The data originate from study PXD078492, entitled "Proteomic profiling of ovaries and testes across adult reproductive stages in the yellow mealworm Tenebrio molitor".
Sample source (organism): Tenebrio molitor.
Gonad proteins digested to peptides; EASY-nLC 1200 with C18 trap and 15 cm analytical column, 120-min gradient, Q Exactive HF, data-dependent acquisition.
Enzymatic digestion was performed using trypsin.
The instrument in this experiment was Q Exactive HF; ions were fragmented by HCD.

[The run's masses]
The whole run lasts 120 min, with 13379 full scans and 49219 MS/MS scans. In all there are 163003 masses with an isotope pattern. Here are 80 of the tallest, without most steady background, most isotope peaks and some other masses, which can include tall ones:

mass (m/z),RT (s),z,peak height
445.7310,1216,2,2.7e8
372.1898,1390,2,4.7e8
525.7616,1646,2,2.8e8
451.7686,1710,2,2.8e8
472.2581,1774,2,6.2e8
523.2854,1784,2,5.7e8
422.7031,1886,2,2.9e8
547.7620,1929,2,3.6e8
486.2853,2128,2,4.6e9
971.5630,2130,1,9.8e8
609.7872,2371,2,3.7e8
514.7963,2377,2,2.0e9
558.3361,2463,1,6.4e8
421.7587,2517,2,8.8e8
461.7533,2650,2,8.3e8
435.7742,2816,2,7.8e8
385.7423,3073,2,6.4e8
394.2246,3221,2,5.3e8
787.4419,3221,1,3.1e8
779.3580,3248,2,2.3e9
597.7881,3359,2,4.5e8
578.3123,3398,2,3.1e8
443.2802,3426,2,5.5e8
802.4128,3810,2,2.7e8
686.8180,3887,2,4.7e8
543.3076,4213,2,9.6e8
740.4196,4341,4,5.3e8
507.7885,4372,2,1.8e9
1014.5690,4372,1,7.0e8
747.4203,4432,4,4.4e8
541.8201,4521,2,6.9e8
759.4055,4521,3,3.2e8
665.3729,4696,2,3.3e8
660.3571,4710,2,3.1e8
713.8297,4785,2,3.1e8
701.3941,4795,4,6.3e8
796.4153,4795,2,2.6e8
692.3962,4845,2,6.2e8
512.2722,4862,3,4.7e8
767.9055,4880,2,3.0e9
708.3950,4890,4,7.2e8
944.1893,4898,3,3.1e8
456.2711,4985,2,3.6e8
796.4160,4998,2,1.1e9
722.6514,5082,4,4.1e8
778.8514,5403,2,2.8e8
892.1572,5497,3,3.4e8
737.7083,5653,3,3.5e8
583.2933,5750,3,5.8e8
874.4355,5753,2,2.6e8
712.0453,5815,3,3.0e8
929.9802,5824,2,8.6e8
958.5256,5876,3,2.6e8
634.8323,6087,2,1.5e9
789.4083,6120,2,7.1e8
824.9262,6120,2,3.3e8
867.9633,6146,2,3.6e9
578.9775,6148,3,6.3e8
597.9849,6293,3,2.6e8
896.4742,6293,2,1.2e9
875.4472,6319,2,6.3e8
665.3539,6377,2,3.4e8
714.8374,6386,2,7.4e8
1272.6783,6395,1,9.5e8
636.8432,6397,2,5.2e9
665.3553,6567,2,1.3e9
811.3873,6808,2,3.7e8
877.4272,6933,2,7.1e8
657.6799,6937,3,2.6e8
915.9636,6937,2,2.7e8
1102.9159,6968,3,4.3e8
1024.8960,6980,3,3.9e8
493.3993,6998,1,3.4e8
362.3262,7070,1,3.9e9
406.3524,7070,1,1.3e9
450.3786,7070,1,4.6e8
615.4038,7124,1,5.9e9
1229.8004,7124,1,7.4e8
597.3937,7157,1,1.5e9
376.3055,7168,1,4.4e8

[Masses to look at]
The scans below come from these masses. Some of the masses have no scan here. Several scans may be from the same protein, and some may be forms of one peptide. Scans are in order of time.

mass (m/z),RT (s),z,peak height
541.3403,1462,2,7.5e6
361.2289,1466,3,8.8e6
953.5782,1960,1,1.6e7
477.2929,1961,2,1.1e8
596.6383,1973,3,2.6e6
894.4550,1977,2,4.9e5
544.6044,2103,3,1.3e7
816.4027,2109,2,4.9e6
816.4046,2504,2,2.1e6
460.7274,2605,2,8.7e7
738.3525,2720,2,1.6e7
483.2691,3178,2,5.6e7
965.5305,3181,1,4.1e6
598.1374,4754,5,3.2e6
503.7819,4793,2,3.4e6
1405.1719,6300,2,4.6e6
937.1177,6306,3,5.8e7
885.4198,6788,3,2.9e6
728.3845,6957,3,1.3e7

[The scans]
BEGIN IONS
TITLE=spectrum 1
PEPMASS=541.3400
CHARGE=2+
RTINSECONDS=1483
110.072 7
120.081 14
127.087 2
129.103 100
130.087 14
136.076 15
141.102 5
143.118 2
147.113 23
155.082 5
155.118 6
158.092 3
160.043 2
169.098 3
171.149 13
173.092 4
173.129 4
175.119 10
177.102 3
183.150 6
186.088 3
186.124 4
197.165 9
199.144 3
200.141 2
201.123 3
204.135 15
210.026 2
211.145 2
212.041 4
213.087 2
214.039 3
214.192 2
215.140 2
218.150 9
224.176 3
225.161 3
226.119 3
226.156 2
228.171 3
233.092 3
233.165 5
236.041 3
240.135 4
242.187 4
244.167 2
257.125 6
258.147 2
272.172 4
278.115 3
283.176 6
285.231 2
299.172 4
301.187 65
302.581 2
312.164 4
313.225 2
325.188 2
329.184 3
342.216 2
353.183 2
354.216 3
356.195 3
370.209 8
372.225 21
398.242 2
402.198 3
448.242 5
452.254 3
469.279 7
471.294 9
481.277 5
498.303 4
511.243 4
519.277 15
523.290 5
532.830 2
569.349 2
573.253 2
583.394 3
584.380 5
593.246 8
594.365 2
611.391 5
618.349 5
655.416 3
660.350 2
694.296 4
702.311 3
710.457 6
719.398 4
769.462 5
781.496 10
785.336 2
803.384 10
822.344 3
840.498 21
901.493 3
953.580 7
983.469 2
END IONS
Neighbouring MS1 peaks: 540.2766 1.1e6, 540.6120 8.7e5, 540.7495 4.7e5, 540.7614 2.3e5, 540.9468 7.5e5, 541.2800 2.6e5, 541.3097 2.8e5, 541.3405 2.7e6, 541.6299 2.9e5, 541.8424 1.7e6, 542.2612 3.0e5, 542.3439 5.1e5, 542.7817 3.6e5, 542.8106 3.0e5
ID: KIANAIVAPGK
Estimated confidence: 0.99
Not ruled out: nothing close
Protein: Fructose-bisphosphate aldolase (GEV33_013695, A0A8J6LDK0)
Peak labels: y1-18 = 129.103, y1-17 = 130.087, y1 = 147.113, y2-18 = 186.124, y2 = 204.135, a2 = 214.192, b2-18 = 224.176, b2-17 = 225.161, internal-APG = 226.119, b2 = 242.187, internal-ANA = 257.125, y3-18 = 283.176, a3 = 285.231, internal-IAN = 299.172, y3 = 301.187, b3 = 313.225, internal-VAPG = 325.188, y4-18 = 354.216, internal-IANA = 370.209, y4 = 372.225, internal-NAIV = 398.242, y5 = 471.294, b5-17 = 481.277, b5 = 498.303, p-17(2+) = 532.830, a6 = 583.394, y6 = 584.380, b6-17 = 594.365, b6 = 611.391, y7 = 655.416, b7 = 710.457, y8 = 769.462, b8 = 781.496, y9 = 840.498, y10 = 953.580

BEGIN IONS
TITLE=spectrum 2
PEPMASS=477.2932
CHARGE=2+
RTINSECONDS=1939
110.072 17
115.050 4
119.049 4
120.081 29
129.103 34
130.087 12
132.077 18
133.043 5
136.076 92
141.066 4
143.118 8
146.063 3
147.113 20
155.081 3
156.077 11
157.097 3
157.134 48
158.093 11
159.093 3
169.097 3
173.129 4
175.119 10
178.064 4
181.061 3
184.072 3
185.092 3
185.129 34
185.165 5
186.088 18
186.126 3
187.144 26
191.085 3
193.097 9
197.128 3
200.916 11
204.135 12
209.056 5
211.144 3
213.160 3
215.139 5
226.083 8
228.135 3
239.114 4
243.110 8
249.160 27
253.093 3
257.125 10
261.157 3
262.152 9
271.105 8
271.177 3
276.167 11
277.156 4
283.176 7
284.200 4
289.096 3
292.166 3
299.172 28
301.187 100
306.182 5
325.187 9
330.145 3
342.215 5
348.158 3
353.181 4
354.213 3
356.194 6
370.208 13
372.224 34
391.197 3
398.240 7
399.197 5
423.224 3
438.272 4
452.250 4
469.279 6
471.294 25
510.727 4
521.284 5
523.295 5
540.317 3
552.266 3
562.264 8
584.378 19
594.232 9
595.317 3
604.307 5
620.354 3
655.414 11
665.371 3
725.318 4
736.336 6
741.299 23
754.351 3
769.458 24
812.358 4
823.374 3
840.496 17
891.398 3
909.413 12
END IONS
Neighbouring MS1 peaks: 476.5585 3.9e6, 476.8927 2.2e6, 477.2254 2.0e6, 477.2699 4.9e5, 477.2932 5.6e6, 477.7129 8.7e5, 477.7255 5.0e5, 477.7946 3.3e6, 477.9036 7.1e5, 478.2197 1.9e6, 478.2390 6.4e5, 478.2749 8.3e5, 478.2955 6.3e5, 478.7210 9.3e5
Compared with scan 1, this peptide measures about 128.09 Da lighter. Recurring here: scan 1's y2, y3, y4, y5, y6, y7, y8 and y9. Moved by the same mass: that scan's b3 to 185.129 (b2 here), b5 to 370.208 (b4 here).
ID: IANAIVAPGK
Estimated confidence: 0.99
Not ruled out: nothing close
Protein: Fructose-bisphosphate aldolase (GEV33_013695, A0A8J6LDK0)
Peak labels: y1-18 = 129.103, y1-17 = 130.087, y1 = 147.113, a2 = 157.134, b2 = 185.129, y2 = 204.135, internal-ANA = 257.125, a3 = 271.177, y3-18 = 283.176, internal-AIV = 284.200, b3 = 299.172, y3 = 301.187, internal-VAPG = 325.187, a4 = 342.215, b4-17 = 353.181, y4-18 = 354.213, b4 = 370.208, y4 = 372.224, internal-NAIV = 398.240, y5 = 471.294, y6 = 584.378, y7 = 655.414, y8 = 769.458, y9 = 840.496

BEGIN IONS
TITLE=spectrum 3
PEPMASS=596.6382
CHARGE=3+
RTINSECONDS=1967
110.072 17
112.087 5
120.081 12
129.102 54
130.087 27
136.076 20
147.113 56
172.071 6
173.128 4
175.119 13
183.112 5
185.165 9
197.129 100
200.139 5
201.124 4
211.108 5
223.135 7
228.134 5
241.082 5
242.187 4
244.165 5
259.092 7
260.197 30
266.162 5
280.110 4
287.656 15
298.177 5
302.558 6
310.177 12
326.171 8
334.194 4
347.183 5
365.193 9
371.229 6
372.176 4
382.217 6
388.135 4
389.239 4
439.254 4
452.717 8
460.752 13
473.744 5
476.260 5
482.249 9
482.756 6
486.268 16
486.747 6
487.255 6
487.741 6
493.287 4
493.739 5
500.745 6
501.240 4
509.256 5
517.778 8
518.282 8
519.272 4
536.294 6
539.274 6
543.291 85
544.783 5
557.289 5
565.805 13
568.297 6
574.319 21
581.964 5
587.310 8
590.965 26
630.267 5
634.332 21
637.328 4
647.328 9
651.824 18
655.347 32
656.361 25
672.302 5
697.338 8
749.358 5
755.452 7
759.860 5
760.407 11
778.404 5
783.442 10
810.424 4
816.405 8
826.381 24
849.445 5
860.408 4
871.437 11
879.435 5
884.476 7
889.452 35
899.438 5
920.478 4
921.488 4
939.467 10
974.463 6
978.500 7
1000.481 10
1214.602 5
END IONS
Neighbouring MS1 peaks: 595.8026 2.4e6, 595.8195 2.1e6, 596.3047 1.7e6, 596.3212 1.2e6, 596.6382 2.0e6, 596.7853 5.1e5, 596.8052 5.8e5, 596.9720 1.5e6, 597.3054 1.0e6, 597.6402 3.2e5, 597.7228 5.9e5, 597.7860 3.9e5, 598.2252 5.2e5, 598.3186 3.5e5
ID: RLTDIGVENTDENRR
Estimated confidence: 0.90
Not ruled out: nothing close
Protein: Fructose-bisphosphate aldolase (GEV33_013695, A0A8J6LDK0)
Peak labels: imm R-17 = 112.087, y1 = 175.119, y3(2+) = 223.135, y4(2+) = 287.656, y7(2+) = 452.717, b4 = 486.268, p-17(3+) = 590.965, y11(2+) = 651.824, y5-17 = 672.302, b7 = 755.452, y13(2+) = 759.860, y14(2+) = 816.405, b8 = 884.476, b11 = 1214.602

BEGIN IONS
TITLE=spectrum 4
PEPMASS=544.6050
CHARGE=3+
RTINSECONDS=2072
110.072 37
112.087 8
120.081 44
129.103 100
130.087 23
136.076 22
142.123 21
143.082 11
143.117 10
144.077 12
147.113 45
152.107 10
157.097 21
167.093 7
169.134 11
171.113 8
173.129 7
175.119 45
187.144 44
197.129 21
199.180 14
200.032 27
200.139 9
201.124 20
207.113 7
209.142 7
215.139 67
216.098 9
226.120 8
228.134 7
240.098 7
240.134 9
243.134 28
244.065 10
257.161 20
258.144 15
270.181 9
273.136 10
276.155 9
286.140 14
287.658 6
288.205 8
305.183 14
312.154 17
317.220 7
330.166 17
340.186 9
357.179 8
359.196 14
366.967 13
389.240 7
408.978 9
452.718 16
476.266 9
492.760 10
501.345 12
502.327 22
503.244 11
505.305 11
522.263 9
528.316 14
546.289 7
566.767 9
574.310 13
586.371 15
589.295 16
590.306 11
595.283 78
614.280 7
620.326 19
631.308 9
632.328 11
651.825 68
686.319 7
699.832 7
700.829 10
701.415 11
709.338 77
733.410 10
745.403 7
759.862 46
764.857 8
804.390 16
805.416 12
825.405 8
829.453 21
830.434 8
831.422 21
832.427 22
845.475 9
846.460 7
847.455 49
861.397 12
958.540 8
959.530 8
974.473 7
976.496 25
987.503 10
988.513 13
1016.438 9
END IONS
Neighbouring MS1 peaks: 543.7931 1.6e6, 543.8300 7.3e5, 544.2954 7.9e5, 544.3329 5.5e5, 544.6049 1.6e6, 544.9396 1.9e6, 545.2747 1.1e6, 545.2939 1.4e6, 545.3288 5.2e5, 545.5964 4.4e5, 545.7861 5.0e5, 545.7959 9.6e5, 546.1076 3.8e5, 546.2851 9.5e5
Against scan 3, the neutral mass is about 156.10 Da lighter. The peaks in common include scan 3's y1, y4(2+), y7(2+), y11(2+) and y13(2+). Moved by the same mass: scan 3's b4 to 330.166 (b3 here).
ID: LTDIGVENTDENRR
Estimated confidence: 0.99
Not ruled out: nothing close
Protein: Fructose-bisphosphate aldolase (GEV33_013695, A0A8J6LDK0)
Peak labels: imm R-17 = 112.087, y1 = 175.119, a2 = 187.144, b2-18 = 197.129, b2 = 215.139, internal-IGV = 270.181, internal-DIG = 286.140, y4(2+) = 287.658, b3-18 = 312.154, b3 = 330.166, y7(2+) = 452.718, y9(2+) = 566.767, y4 = 574.310, y10(2+) = 595.283, y11(2+) = 651.825, y12-17(2+) = 700.829, y12(2+) = 709.338, y13(2+) = 759.862, b8-17 = 825.405, y8-17 = 1016.438

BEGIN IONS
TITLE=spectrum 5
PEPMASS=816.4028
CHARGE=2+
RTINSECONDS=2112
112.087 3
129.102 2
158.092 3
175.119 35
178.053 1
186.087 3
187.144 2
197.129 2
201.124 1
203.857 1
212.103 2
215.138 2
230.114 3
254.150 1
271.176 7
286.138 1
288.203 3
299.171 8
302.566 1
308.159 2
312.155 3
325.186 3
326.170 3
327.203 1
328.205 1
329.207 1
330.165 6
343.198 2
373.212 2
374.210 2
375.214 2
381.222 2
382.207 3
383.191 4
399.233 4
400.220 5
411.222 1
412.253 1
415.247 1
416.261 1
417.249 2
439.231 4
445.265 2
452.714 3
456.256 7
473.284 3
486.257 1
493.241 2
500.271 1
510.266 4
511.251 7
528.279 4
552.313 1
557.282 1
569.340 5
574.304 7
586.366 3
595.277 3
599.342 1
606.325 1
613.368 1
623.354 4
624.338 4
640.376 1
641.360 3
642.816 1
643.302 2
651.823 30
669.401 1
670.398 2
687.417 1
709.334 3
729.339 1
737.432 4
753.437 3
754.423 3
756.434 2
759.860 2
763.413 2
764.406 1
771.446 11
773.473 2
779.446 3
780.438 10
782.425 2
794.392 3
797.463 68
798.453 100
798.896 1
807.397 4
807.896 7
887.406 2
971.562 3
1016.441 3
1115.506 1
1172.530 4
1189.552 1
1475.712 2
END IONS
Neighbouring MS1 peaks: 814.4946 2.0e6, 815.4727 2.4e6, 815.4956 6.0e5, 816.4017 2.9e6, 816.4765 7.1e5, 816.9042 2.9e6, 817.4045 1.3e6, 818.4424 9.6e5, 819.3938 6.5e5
Same neutral mass as scan 4, in a different charge state. The peaks in common include that scan's b3, y1, y4, y7(2+), y10(2+), y11(2+), y12(2+) and y13(2+).
ID: LTDIGVENTDENRR
Estimated confidence: 0.99
Not ruled out: nothing close
Protein: Fructose-bisphosphate aldolase (GEV33_013695, A0A8J6LDK0)
Peak labels: imm R-17 = 112.087, y1-17 = 158.092, y1 = 175.119, a2 = 187.144, b2-18 = 197.129, b2 = 215.138, internal-DIG = 286.138, b3-18 = 312.155, b3 = 330.165, y3 = 445.265, y7(2+) = 452.714, b5 = 500.271, y4-17 = 557.282, y4 = 574.304, y10(2+) = 595.277, b6 = 599.342, y11-18(2+) = 642.816, y11-17(2+) = 643.302, y11(2+) = 651.823, y12(2+) = 709.334, b13(2+) = 729.339, y13(2+) = 759.860, p-18(2+) = 807.397, p-17(2+) = 807.896, y8-17 = 1016.441, y9-17 = 1115.506, y10-17 = 1172.530, y10 = 1189.552

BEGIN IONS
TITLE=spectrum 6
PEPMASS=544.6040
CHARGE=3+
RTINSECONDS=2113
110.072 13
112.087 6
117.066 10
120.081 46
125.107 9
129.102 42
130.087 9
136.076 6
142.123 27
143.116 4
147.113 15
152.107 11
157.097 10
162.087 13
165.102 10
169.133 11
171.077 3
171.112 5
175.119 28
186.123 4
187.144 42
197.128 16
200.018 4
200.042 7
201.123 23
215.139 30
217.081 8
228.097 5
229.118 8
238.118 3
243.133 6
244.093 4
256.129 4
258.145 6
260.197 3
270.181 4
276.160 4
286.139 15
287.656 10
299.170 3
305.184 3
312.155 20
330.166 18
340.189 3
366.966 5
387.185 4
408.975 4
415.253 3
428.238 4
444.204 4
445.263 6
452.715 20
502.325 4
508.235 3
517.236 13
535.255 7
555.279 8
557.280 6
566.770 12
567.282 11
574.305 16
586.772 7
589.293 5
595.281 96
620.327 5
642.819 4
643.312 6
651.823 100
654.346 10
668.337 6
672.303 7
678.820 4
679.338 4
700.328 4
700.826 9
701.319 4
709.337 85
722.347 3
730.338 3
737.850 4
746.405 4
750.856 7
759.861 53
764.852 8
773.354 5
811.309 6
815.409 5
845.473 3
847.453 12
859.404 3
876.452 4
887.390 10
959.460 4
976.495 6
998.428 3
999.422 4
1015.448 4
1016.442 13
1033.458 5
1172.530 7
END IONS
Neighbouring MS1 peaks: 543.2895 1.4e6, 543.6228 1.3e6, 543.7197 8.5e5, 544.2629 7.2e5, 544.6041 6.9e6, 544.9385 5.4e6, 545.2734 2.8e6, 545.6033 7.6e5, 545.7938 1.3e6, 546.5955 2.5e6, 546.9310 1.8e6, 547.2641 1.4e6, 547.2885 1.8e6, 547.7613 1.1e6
Same neutral mass as scan 5, at another charge and at about the same time. The peaks in common include scan 5's y1, y3, y4, y7(2+), y10(2+), y11(2+), y12(2+) and y13(2+).
ID: LTDIGVENTDENRR
Estimated confidence: 0.99
Not ruled out: nothing close
Protein: Fructose-bisphosphate aldolase (GEV33_013695, A0A8J6LDK0)
Peak labels: imm R-17 = 112.087, internal-GV-28 = 129.102, internal-IG-28 = 143.116, internal-GV = 157.097, internal-IG = 171.112, y1 = 175.119, a2 = 187.144, b2-18 = 197.128, internal-DI-28 = 201.123, b2 = 215.139, internal-TD = 217.081, internal-DI = 229.118, internal-EN = 244.093, internal-IGV = 270.181, internal-DIG = 286.139, y4(2+) = 287.656, b3-18 = 312.155, b3 = 330.166, y6-17(2+) = 387.185, y3-17 = 428.238, y7-17(2+) = 444.204, y3 = 445.263, y7(2+) = 452.715, y8-18(2+) = 508.235, y8(2+) = 517.236, y4-17 = 557.280, y9(2+) = 566.770, y4 = 574.305, y10-17(2+) = 586.772, y10(2+) = 595.281, y11-18(2+) = 642.819, y11-17(2+) = 643.312, y11(2+) = 651.823, y5-17 = 672.303, y12-18(2+) = 700.328, y12-17(2+) = 700.826, y12(2+) = 709.337, y13-18(2+) = 750.856, y13(2+) = 759.861, y6-17 = 773.354, y7-17 = 887.390, y8-18 = 1015.448, y8-17 = 1016.442, y8 = 1033.458, y10-17 = 1172.530

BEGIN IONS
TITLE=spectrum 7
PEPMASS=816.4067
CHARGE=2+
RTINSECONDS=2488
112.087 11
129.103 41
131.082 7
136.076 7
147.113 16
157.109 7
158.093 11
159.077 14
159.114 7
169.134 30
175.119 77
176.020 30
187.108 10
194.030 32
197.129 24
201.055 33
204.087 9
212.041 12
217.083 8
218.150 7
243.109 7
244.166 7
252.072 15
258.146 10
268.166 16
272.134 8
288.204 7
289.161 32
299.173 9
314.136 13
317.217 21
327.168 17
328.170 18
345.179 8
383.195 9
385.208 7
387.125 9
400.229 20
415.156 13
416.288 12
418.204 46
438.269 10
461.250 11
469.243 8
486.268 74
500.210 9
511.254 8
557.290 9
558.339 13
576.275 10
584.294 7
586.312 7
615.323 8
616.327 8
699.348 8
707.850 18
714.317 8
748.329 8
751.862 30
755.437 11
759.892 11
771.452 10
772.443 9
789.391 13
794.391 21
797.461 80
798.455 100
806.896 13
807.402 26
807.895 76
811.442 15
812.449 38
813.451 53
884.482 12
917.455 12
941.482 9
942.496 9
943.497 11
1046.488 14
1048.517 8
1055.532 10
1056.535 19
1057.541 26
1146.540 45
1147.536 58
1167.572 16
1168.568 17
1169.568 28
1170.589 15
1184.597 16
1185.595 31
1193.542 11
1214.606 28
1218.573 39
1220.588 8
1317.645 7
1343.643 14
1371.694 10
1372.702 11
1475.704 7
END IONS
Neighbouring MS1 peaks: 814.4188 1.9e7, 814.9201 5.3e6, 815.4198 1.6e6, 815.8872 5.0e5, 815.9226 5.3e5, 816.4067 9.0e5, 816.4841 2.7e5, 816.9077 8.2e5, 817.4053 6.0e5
Against scan 3, the neutral mass is about 156.09 Da lighter. Shared peaks include scan 3's b4, b7, b8, b11 and y1.
ID: RLTDIGVENTDENR
Estimated confidence: 0.99
Not ruled out: nothing close
Protein: Fructose-bisphosphate aldolase (GEV33_013695, A0A8J6LDK0)
Peak labels: imm R-17 = 112.087, y1-18 = 157.109, y1-17 = 158.093, y1 = 175.119, y2-17 = 272.134, y2 = 289.161, internal-DIGV = 385.208, y3 = 418.204, b4-17 = 469.243, b4 = 486.268, y6 = 748.329, b7 = 755.437, p-18(2+) = 807.402, p-17(2+) = 807.895, b8 = 884.482, y10 = 1146.540, y10+i = 1147.536, b11 = 1214.606, b12 = 1343.643, y13 = 1475.704

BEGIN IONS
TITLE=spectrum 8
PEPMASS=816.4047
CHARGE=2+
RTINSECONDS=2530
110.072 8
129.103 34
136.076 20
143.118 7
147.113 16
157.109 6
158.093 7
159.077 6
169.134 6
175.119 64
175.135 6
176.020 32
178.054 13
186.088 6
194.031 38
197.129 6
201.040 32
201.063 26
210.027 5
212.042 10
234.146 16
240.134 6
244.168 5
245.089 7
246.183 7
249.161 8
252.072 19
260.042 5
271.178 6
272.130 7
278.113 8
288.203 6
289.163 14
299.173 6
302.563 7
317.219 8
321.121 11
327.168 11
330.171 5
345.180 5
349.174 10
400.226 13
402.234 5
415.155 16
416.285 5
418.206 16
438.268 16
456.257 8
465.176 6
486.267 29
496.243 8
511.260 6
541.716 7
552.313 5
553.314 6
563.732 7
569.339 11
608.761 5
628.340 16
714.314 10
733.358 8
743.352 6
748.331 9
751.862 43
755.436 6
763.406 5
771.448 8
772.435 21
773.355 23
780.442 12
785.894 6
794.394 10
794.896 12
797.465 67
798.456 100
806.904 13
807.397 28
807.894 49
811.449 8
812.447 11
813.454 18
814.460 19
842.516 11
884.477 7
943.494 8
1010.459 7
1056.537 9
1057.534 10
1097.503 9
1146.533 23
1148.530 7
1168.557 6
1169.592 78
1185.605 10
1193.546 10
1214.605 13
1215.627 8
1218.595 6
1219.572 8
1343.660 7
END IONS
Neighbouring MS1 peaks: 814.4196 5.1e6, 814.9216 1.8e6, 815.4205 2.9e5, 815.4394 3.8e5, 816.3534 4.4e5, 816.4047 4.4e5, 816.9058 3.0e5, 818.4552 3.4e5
The same precursor as scan 7. Shared peaks include scan 7's b8, b11, b12, y1, y2, y3, y6 and y10.
ID: RLTDIGVENTDENR
Estimated confidence: 0.90
Not ruled out: nothing close
Protein: Fructose-bisphosphate aldolase (GEV33_013695, A0A8J6LDK0)
Peak labels: y1-18 = 157.109, y1-17 = 158.093, y1 = 175.119, y2 = 289.163, y3 = 418.206, b4 = 486.267, y6 = 748.331, b7 = 755.436, p-18(2+) = 807.397, p-17(2+) = 807.894, b8 = 884.477, y10 = 1146.533, b11 = 1214.605, b12 = 1343.660

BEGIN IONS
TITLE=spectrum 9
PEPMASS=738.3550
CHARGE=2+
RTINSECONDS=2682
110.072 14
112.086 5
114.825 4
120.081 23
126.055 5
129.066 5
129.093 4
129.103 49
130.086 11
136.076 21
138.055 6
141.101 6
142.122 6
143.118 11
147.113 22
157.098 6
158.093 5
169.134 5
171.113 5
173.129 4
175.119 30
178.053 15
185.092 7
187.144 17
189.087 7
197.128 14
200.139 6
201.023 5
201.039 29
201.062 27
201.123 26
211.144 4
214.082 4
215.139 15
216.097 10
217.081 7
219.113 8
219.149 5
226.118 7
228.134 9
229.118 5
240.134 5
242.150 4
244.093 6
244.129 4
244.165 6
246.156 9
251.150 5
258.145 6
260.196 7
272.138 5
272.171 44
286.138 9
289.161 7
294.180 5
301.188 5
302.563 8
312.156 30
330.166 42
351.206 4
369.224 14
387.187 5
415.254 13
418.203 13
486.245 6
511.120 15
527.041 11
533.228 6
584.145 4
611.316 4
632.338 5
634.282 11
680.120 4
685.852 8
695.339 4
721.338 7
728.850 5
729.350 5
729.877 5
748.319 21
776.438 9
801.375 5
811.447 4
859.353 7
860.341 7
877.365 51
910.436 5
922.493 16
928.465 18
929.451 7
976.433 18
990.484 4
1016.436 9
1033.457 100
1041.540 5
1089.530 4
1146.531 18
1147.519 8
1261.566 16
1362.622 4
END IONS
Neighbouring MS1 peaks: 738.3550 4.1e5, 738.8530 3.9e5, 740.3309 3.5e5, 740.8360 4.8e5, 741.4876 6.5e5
Relative to scan 6, the neutral mass is about 156.09 Da lighter. The peaks in common include that scan's b2, b3 and y1. Shifted by that mass: scan 6's y3 to 289.161 (y2 here), y4 to 418.203 (y3 here), y8 to 877.365 (y7 here).
ID: LTDIGVENTDENR
Estimated confidence: 0.99
Not ruled out: nothing close
Protein: Fructose-bisphosphate aldolase (GEV33_013695, A0A8J6LDK0)
Peak labels: imm R-17 = 112.086, y1-17 = 158.093, y1 = 175.119, a2 = 187.144, b2-18 = 197.128, b2 = 215.139, y2-17 = 272.138, internal-DIG = 286.138, y2 = 289.161, b3-18 = 312.156, b3 = 330.166, internal-TDIG = 387.187, y3 = 418.203, y4 = 533.228, y5 = 634.282, p-18(2+) = 729.350, y6 = 748.319, y7-18 = 859.353, y7-17 = 860.341, y7 = 877.365, y8 = 976.433, y9-17 = 1016.436, y9 = 1033.457, y10 = 1146.531, y11 = 1261.566, y12 = 1362.622

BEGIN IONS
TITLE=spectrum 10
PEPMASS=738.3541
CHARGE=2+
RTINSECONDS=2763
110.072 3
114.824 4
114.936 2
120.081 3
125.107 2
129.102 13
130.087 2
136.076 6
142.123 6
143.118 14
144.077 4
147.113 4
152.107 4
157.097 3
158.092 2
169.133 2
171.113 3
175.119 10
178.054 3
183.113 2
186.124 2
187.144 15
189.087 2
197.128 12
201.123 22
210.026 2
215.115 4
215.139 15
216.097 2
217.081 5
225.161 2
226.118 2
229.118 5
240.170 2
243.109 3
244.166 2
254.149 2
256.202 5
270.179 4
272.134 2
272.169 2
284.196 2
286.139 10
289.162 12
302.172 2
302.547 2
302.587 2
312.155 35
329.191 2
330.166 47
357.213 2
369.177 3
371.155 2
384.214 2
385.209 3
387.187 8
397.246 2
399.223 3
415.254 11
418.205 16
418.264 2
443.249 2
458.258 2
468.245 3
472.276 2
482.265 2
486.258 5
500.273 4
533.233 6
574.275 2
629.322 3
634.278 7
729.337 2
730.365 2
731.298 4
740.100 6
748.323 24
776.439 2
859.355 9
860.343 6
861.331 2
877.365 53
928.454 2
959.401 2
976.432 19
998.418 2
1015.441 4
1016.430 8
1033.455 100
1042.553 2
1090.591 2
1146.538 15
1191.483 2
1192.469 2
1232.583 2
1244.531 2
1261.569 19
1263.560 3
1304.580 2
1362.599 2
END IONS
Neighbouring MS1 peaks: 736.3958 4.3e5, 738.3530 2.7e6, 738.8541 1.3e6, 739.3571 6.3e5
Same precursor as scan 9. Recurring here: scan 9's y4, y5, y6, y7, y8, y9, y10 and y11.
ID: LTDIGVENTDENR
Estimated confidence: 0.99
Not ruled out: nothing close
Protein: Fructose-bisphosphate aldolase (GEV33_013695, A0A8J6LDK0)
Peak labels: internal-GV-28 = 129.102, internal-IG-28 = 143.118, internal-GV = 157.097, y1-17 = 158.092, internal-IG = 171.113, y1 = 175.119, a2 = 187.144, internal-TD-28 = 189.087, b2-18 = 197.128, internal-DI-28 = 201.123, b2 = 215.139, internal-NT = 216.097, internal-TD = 217.081, internal-DI = 229.118, internal-IGV = 270.179, y2-17 = 272.134, internal-DIG = 286.139, y2 = 289.162, a3 = 302.172, b3-18 = 312.155, b3 = 330.166, internal-DIGV = 385.209, internal-TDIG = 387.187, internal-IGVE = 399.223, a4 = 415.254, y3 = 418.205, b4 = 443.249, a5 = 472.276, b5-18 = 482.265, b5 = 500.273, y4 = 533.233, y5 = 634.278, y6-17 = 731.298, y6 = 748.323, y7-18 = 859.355, y7-17 = 860.343, y7 = 877.365, y8-17 = 959.401, y8 = 976.432, y9-18 = 1015.441, y9-17 = 1016.430, y9 = 1033.455, y10 = 1146.538, y11-17 = 1244.531, y11 = 1261.569

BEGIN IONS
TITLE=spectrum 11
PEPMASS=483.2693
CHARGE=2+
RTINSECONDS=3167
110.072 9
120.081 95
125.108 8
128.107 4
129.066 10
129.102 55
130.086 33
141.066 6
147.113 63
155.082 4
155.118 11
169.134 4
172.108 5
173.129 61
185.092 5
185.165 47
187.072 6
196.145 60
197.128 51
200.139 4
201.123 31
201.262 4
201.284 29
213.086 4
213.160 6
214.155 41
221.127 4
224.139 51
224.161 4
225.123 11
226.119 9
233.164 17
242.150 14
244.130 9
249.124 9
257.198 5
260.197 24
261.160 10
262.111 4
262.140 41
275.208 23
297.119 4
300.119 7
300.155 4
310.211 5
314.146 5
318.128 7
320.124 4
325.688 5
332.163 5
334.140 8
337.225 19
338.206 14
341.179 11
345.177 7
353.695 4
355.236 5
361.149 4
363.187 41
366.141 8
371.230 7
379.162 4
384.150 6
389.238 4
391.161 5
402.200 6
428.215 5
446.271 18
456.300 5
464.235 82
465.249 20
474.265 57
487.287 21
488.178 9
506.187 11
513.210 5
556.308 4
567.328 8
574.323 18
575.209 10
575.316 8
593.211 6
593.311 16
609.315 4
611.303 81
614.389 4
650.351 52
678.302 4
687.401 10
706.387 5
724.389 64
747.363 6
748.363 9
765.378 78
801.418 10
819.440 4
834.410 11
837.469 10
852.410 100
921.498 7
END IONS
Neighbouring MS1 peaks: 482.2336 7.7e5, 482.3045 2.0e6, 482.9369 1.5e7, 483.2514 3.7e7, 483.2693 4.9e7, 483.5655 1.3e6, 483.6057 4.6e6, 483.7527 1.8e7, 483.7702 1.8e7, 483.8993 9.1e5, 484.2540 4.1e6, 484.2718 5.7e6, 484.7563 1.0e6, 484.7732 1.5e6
ID: QLLFTTDK
Estimated confidence: 0.99
Not ruled out: nothing close
Protein: Fructose-bisphosphate aldolase (GEV33_013695, A0A8J6LDK0)
Peak labels: imm F = 120.081, y1-18 = 129.102, y1-17 = 130.086, y1 = 147.113, a2 = 214.155, internal-FT-28 = 221.127, b2-18 = 224.139, b2-17 = 225.123, internal-LF-28 = 233.164, b2 = 242.150, y2-18 = 244.130, internal-FT = 249.124, internal-LF = 261.160, y2 = 262.140, internal-TTD-18 = 300.119, internal-TTD = 318.128, b3-18 = 337.225, b3-17 = 338.206, y3-18 = 345.177, y6-18(2+) = 353.695, b3 = 355.236, y3 = 363.187, y4 = 464.235, p-18(2+) = 474.265, y5 = 611.303, y6 = 724.389, b7-18 = 801.418, y7 = 837.469

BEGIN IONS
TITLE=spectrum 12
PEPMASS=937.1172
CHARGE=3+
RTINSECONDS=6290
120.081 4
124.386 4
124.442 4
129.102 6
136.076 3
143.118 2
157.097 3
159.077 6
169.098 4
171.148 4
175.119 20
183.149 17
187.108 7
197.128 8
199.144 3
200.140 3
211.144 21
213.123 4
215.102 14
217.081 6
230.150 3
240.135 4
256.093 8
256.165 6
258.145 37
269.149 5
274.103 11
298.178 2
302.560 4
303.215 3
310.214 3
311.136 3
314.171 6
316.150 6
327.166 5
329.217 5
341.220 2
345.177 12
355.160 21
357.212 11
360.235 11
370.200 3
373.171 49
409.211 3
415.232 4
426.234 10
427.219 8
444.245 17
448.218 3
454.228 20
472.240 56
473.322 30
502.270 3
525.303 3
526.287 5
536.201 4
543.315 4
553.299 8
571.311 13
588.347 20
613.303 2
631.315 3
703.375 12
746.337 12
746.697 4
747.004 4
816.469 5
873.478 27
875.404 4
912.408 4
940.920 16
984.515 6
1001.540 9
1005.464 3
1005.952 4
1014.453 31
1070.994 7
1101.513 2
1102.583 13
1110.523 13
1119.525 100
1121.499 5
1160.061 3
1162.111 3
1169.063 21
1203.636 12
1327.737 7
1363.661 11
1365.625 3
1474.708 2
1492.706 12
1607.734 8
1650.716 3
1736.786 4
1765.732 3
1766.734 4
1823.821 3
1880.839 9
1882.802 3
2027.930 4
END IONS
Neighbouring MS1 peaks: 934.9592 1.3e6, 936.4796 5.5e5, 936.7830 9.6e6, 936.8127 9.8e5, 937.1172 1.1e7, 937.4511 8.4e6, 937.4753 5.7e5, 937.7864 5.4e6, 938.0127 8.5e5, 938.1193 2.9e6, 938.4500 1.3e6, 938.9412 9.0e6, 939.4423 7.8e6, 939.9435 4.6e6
ID: VDTGVVPLFGSEDEC[Carbamidomethyl]TTQGLDDLGKR isolated at M+1
Estimated confidence: 0.99
Not ruled out: nothing close
Protein: Fructose-bisphosphate aldolase (GEV33_013695, A0A8J6LDK0)
Peak labels: imm F = 120.081, internal-GV-28 = 129.102, internal-GV = 157.097, internal-TG = 159.077, internal-VV-28 = 171.148, y1 = 175.119, internal-PL-28 = 183.149, a2 = 187.108, internal-VP = 197.128, internal-VV = 199.144, internal-PL = 211.144, b2 = 215.102, internal-DT = 217.081, internal-TGV-18 = 240.135, internal-DTG-18 = 256.093, internal-GVV = 256.165, internal-TGV = 258.145, internal-DTG = 274.103, y2 = 303.215, internal-VPL = 310.214, b3 = 316.150, a4 = 345.177, b4-18 = 355.160, internal-TGVV = 357.212, y3 = 360.235, b4 = 373.171, internal-PLFG = 415.232, a5 = 444.245, b5-18 = 454.228, b5 = 472.240, y4 = 473.322, internal-PLFGS = 502.270, a6 = 543.315, b6-18 = 553.299, b6 = 571.311, y5 = 588.347, y6 = 703.375, y8 = 873.478, y16(2+) = 912.408, y17(2+) = 940.920, y9-17 = 984.515, y9 = 1001.540, y18-17(2+) = 1005.952, y18(2+) = 1014.453, y19(2+) = 1070.994, y10 = 1102.583, y20-18(2+) = 1110.523, y20(2+) = 1119.525, y21-18(2+) = 1160.061, y21(2+) = 1169.063, y11 = 1203.636, y12 = 1363.661, y13-18 = 1474.708, y13 = 1492.706, y14 = 1607.734, y15 = 1736.786, y16 = 1823.821, y17 = 1880.839

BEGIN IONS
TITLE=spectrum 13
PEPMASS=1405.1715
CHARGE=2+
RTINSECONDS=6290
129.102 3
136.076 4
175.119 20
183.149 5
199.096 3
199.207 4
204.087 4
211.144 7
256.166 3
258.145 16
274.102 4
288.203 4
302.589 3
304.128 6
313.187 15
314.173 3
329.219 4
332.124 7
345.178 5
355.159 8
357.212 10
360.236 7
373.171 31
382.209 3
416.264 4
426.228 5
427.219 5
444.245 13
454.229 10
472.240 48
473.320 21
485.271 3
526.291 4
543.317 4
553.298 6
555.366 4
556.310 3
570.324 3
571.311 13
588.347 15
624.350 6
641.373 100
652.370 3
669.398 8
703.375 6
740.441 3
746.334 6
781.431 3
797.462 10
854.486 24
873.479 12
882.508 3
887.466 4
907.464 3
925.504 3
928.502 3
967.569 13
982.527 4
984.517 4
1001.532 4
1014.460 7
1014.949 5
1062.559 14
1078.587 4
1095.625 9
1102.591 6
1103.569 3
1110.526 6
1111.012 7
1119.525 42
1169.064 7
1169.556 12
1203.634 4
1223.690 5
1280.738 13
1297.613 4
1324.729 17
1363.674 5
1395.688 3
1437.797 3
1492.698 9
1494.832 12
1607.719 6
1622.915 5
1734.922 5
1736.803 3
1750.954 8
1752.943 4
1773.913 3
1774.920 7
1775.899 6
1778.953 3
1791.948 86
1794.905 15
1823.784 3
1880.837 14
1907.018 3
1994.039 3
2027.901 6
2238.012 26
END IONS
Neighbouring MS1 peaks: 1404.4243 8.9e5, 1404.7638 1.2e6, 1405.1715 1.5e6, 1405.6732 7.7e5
ID: VDTGVVPLFGSEDEC[Carbamidomethyl]TTQGLDDLGKR isolated at M+1
Estimated confidence: 0.99
Not ruled out: nothing close
Protein: Fructose-bisphosphate aldolase (GEV33_013695, A0A8J6LDK0)
Peak labels: y1 = 175.119, internal-GVV = 256.166, internal-TGV = 258.145, internal-DTG = 274.102, a4 = 345.178, b4-18 = 355.159, internal-TGVV = 357.212, y3 = 360.236, b4 = 373.171, a5 = 444.245, b5-18 = 454.229, b5 = 472.240, y4 = 473.320, a6 = 543.317, b6-18 = 553.298, y5-18 = 570.324, b6 = 571.311, y5 = 588.347, y6 = 703.375, b8 = 781.431, y8 = 873.479, b9 = 928.502, y9-17 = 984.517, y9 = 1001.532, y18(2+) = 1014.460, y10 = 1102.591, y20-18(2+) = 1110.526, y20-17(2+) = 1111.012, y20(2+) = 1119.525, y21(2+) = 1169.064, y11 = 1203.634, y24(2+) = 1297.613, y12 = 1363.674, p-18(2+) = 1395.688, y13 = 1492.698, y14 = 1607.719, y15 = 1736.803, y16 = 1823.784, y17 = 1880.837, y18 = 2027.901, y20 = 2238.012

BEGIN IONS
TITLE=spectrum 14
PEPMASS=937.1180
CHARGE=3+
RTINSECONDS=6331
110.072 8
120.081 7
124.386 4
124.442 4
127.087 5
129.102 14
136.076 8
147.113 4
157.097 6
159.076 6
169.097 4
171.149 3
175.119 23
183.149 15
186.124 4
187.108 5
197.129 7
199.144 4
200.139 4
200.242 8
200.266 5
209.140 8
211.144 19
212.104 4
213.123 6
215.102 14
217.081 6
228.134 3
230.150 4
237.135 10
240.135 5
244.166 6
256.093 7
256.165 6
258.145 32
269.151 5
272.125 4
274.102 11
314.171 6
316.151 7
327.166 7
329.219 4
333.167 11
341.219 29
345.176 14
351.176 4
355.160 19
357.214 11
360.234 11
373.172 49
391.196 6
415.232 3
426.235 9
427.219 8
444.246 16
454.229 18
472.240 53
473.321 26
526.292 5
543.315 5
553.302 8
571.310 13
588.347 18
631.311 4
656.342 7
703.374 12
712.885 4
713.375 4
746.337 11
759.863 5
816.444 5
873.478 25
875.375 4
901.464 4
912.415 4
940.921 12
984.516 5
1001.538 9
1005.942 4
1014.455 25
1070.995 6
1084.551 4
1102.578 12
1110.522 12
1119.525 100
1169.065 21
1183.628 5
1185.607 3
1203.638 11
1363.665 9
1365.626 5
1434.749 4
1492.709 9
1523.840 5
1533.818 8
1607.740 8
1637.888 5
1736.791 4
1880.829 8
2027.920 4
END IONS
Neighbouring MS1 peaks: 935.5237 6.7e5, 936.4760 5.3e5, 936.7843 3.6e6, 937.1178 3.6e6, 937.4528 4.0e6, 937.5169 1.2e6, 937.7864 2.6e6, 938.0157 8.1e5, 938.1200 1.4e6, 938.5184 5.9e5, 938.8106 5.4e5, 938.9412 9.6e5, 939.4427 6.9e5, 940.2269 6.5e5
ID: VDTGVVPLFGSEDEC[Carbamidomethyl]TTQGLDDLGKR isolated at M+1
Estimated confidence: 0.99
Not ruled out: nothing close
Protein: Fructose-bisphosphate aldolase (GEV33_013695, A0A8J6LDK0)
Peak labels: imm F = 120.081, internal-GV-28 = 129.102, internal-GV = 157.097, internal-TG = 159.076, internal-VV-28 = 171.149, y1 = 175.119, internal-PL-28 = 183.149, internal-GK = 186.124, a2 = 187.108, internal-VP = 197.129, internal-VV = 199.144, internal-PL = 211.144, b2 = 215.102, internal-DT = 217.081, internal-TGV-18 = 240.135, internal-DTG-18 = 256.093, internal-GVV = 256.165, internal-TGV = 258.145, internal-DTG = 274.102, b3 = 316.151, a4 = 345.176, b4-18 = 355.160, internal-TGVV = 357.214, y3 = 360.234, b4 = 373.172, internal-PLFG = 415.232, a5 = 444.246, b5-18 = 454.229, b5 = 472.240, y4 = 473.321, a6 = 543.315, b6-18 = 553.302, b6 = 571.310, y5 = 588.347, internal-PLFGSE = 631.311, y6 = 703.374, y8 = 873.478, y16(2+) = 912.415, y17(2+) = 940.921, y9-17 = 984.516, y9 = 1001.538, y18-17(2+) = 1005.942, y18(2+) = 1014.455, y19(2+) = 1070.995, y10 = 1102.578, y20-18(2+) = 1110.522, y20(2+) = 1119.525, y21(2+) = 1169.065, y11 = 1203.638, y12 = 1363.665, y13 = 1492.709, y14 = 1607.740, y15 = 1736.791, y17 = 1880.829, y18 = 2027.920

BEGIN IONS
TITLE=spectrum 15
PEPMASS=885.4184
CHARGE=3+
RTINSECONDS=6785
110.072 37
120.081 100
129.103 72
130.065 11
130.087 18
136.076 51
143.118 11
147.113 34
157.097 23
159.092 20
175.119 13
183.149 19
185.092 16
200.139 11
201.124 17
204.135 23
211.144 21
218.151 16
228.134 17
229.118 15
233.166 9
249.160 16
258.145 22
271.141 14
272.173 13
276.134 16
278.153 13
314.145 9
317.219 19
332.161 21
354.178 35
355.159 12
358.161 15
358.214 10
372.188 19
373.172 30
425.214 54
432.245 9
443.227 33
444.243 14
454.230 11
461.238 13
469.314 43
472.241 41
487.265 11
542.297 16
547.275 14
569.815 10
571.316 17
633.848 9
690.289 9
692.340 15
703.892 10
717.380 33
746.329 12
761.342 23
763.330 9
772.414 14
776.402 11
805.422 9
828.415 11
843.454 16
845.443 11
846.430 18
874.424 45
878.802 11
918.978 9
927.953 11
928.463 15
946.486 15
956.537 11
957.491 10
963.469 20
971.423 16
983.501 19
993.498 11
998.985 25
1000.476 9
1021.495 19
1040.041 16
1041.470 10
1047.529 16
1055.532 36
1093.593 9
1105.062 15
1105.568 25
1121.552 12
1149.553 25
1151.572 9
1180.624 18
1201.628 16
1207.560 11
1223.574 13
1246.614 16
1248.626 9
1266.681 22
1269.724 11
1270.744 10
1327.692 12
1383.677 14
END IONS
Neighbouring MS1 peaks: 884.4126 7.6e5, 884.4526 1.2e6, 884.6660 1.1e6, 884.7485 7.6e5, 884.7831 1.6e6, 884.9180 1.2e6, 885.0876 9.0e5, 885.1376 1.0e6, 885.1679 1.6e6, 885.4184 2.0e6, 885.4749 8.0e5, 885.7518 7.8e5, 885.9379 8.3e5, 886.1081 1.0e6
ID: VDTGVVPLFGSEDEC[Carbamidomethyl]TTQGLDDLGK isolated at M+2
Estimated confidence: 0.99
Not ruled out: nothing close
Protein: Fructose-bisphosphate aldolase (GEV33_013695, A0A8J6LDK0)
Peak labels: imm F = 120.081, y1-18 = 129.103, y1-17 = 130.087, y1 = 147.113, y2 = 204.135, internal-TGV = 258.145, y3 = 317.219, b4-18 = 355.159, internal-PLF = 358.214, b4 = 373.172, y4 = 432.245, a5 = 444.243, b5-18 = 454.230, b5 = 472.241, y5 = 547.275, b6 = 571.316, y7 = 717.380, y8-17 = 828.415, y8 = 845.443, y9 = 946.486, y19(2+) = 1041.470, y10 = 1047.529, y11 = 1207.560

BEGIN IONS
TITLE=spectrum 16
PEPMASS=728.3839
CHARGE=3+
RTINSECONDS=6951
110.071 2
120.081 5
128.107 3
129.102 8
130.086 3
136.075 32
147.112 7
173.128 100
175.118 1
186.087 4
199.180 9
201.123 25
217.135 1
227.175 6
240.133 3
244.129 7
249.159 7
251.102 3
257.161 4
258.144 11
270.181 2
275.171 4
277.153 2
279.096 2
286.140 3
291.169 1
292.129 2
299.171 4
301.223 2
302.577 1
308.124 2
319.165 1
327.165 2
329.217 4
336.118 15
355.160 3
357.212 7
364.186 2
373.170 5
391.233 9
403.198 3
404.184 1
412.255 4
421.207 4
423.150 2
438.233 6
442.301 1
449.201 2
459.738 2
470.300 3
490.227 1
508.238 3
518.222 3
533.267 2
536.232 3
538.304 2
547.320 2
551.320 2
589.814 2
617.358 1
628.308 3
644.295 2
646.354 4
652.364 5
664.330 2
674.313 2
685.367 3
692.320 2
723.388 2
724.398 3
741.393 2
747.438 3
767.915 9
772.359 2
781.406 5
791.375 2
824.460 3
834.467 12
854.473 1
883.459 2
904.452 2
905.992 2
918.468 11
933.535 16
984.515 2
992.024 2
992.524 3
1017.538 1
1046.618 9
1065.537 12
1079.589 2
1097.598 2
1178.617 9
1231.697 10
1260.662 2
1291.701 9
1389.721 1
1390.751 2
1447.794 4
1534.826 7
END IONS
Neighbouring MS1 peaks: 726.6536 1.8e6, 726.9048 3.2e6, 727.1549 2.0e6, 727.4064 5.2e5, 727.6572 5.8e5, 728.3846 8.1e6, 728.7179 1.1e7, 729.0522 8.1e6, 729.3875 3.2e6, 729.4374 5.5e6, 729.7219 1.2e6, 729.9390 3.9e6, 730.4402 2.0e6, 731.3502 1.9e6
ID: SLGDYISGVILFHETLYQK
Estimated confidence: 0.99
Not ruled out: nothing close
Protein: Fructose-bisphosphate aldolase (GEV33_013695, A0A8J6LDK0)
Peak labels: imm H = 110.071, imm F = 120.081, y1-18 = 129.102, y1-17 = 130.086, imm Y = 136.075, y1 = 147.112, a2 = 173.128, internal-IL-28 = 199.180, b2 = 201.123, internal-IL = 227.175, b3-18 = 240.133, internal-SGV = 244.129, internal-YI-28 = 249.159, internal-DY-28 = 251.102, y2-18 = 257.161, b3 = 258.144, internal-GVI = 270.181, y2 = 275.171, internal-YI = 277.153, internal-DY = 279.096, internal-LGD = 286.140, internal-YQ = 292.129, internal-GDY = 336.118, b4-18 = 355.160, internal-ISGV = 357.212, internal-YIS = 364.186, b4 = 373.170, y3-17 = 421.207, y3 = 438.233, internal-LGDY = 449.201, y7(2+) = 459.738, a5 = 508.238, b5-18 = 518.222, y8(2+) = 533.267, b5 = 536.232, y4 = 551.320, y9(2+) = 589.814, y10(2+) = 646.354, y5 = 652.364, y12(2+) = 724.398, y13(2+) = 767.915, y6 = 781.406, y14(2+) = 824.460, y15(2+) = 905.992, y7 = 918.468, y17(2+) = 992.024, y17(2+)+i = 992.524, y8 = 1065.537, y9 = 1178.617, y10 = 1291.701, y12 = 1447.794, y13 = 1534.826

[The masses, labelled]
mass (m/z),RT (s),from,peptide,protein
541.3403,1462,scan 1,KIANAIVAPGK,Fructose-bisphosphate aldolase (A0A8J6LDK0)
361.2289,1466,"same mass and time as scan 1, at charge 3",KIANAIVAPGK,Fructose-bisphosphate aldolase (A0A8J6LDK0)
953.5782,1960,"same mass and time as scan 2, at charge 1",IANAIVAPGK,Fructose-bisphosphate aldolase (A0A8J6LDK0)
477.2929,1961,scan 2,IANAIVAPGK,Fructose-bisphosphate aldolase (A0A8J6LDK0)
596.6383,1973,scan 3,RLTDIGVENTDENRR,Fructose-bisphosphate aldolase (A0A8J6LDK0)
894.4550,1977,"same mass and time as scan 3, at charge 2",RLTDIGVENTDENRR,Fructose-bisphosphate aldolase (A0A8J6LDK0)
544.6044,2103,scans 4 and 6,LTDIGVENTDENRR,Fructose-bisphosphate aldolase (A0A8J6LDK0)
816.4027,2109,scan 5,LTDIGVENTDENRR,Fructose-bisphosphate aldolase (A0A8J6LDK0)
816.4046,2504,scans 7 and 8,RLTDIGVENTDENR,Fructose-bisphosphate aldolase (A0A8J6LDK0)
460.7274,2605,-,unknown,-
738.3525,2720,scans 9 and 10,LTDIGVENTDENR,Fructose-bisphosphate aldolase (A0A8J6LDK0)
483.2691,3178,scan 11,QLLFTTDK,Fructose-bisphosphate aldolase (A0A8J6LDK0)
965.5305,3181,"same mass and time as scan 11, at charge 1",QLLFTTDK,Fructose-bisphosphate aldolase (A0A8J6LDK0)
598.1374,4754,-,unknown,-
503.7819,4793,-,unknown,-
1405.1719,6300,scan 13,VDTGVVPLFGSEDEC[Carbamidomethyl]TTQGLDDLGKR isolated at M+1,Fructose-bisphosphate aldolase (A0A8J6LDK0)
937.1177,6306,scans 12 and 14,VDTGVVPLFGSEDEC[Carbamidomethyl]TTQGLDDLGKR isolated at M+1,Fructose-bisphosphate aldolase (A0A8J6LDK0)
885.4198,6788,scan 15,VDTGVVPLFGSEDEC[Carbamidomethyl]TTQGLDDLGK isolated at M+2,Fructose-bisphosphate aldolase (A0A8J6LDK0)
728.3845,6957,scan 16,SLGDYISGVILFHETLYQK,Fructose-bisphosphate aldolase (A0A8J6LDK0)

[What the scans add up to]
- Scans 1, 2, 3, 4, 5, 6, 7, 8, 9, 10, 11, 12, 13, 14, 15 and 16: 10 peptides of Fructose-bisphosphate aldolase (GEV33_013695, A0A8J6LDK0). These scans cover residues 341-351, 366-380, 384-410 and 432-457 of its 878 residues.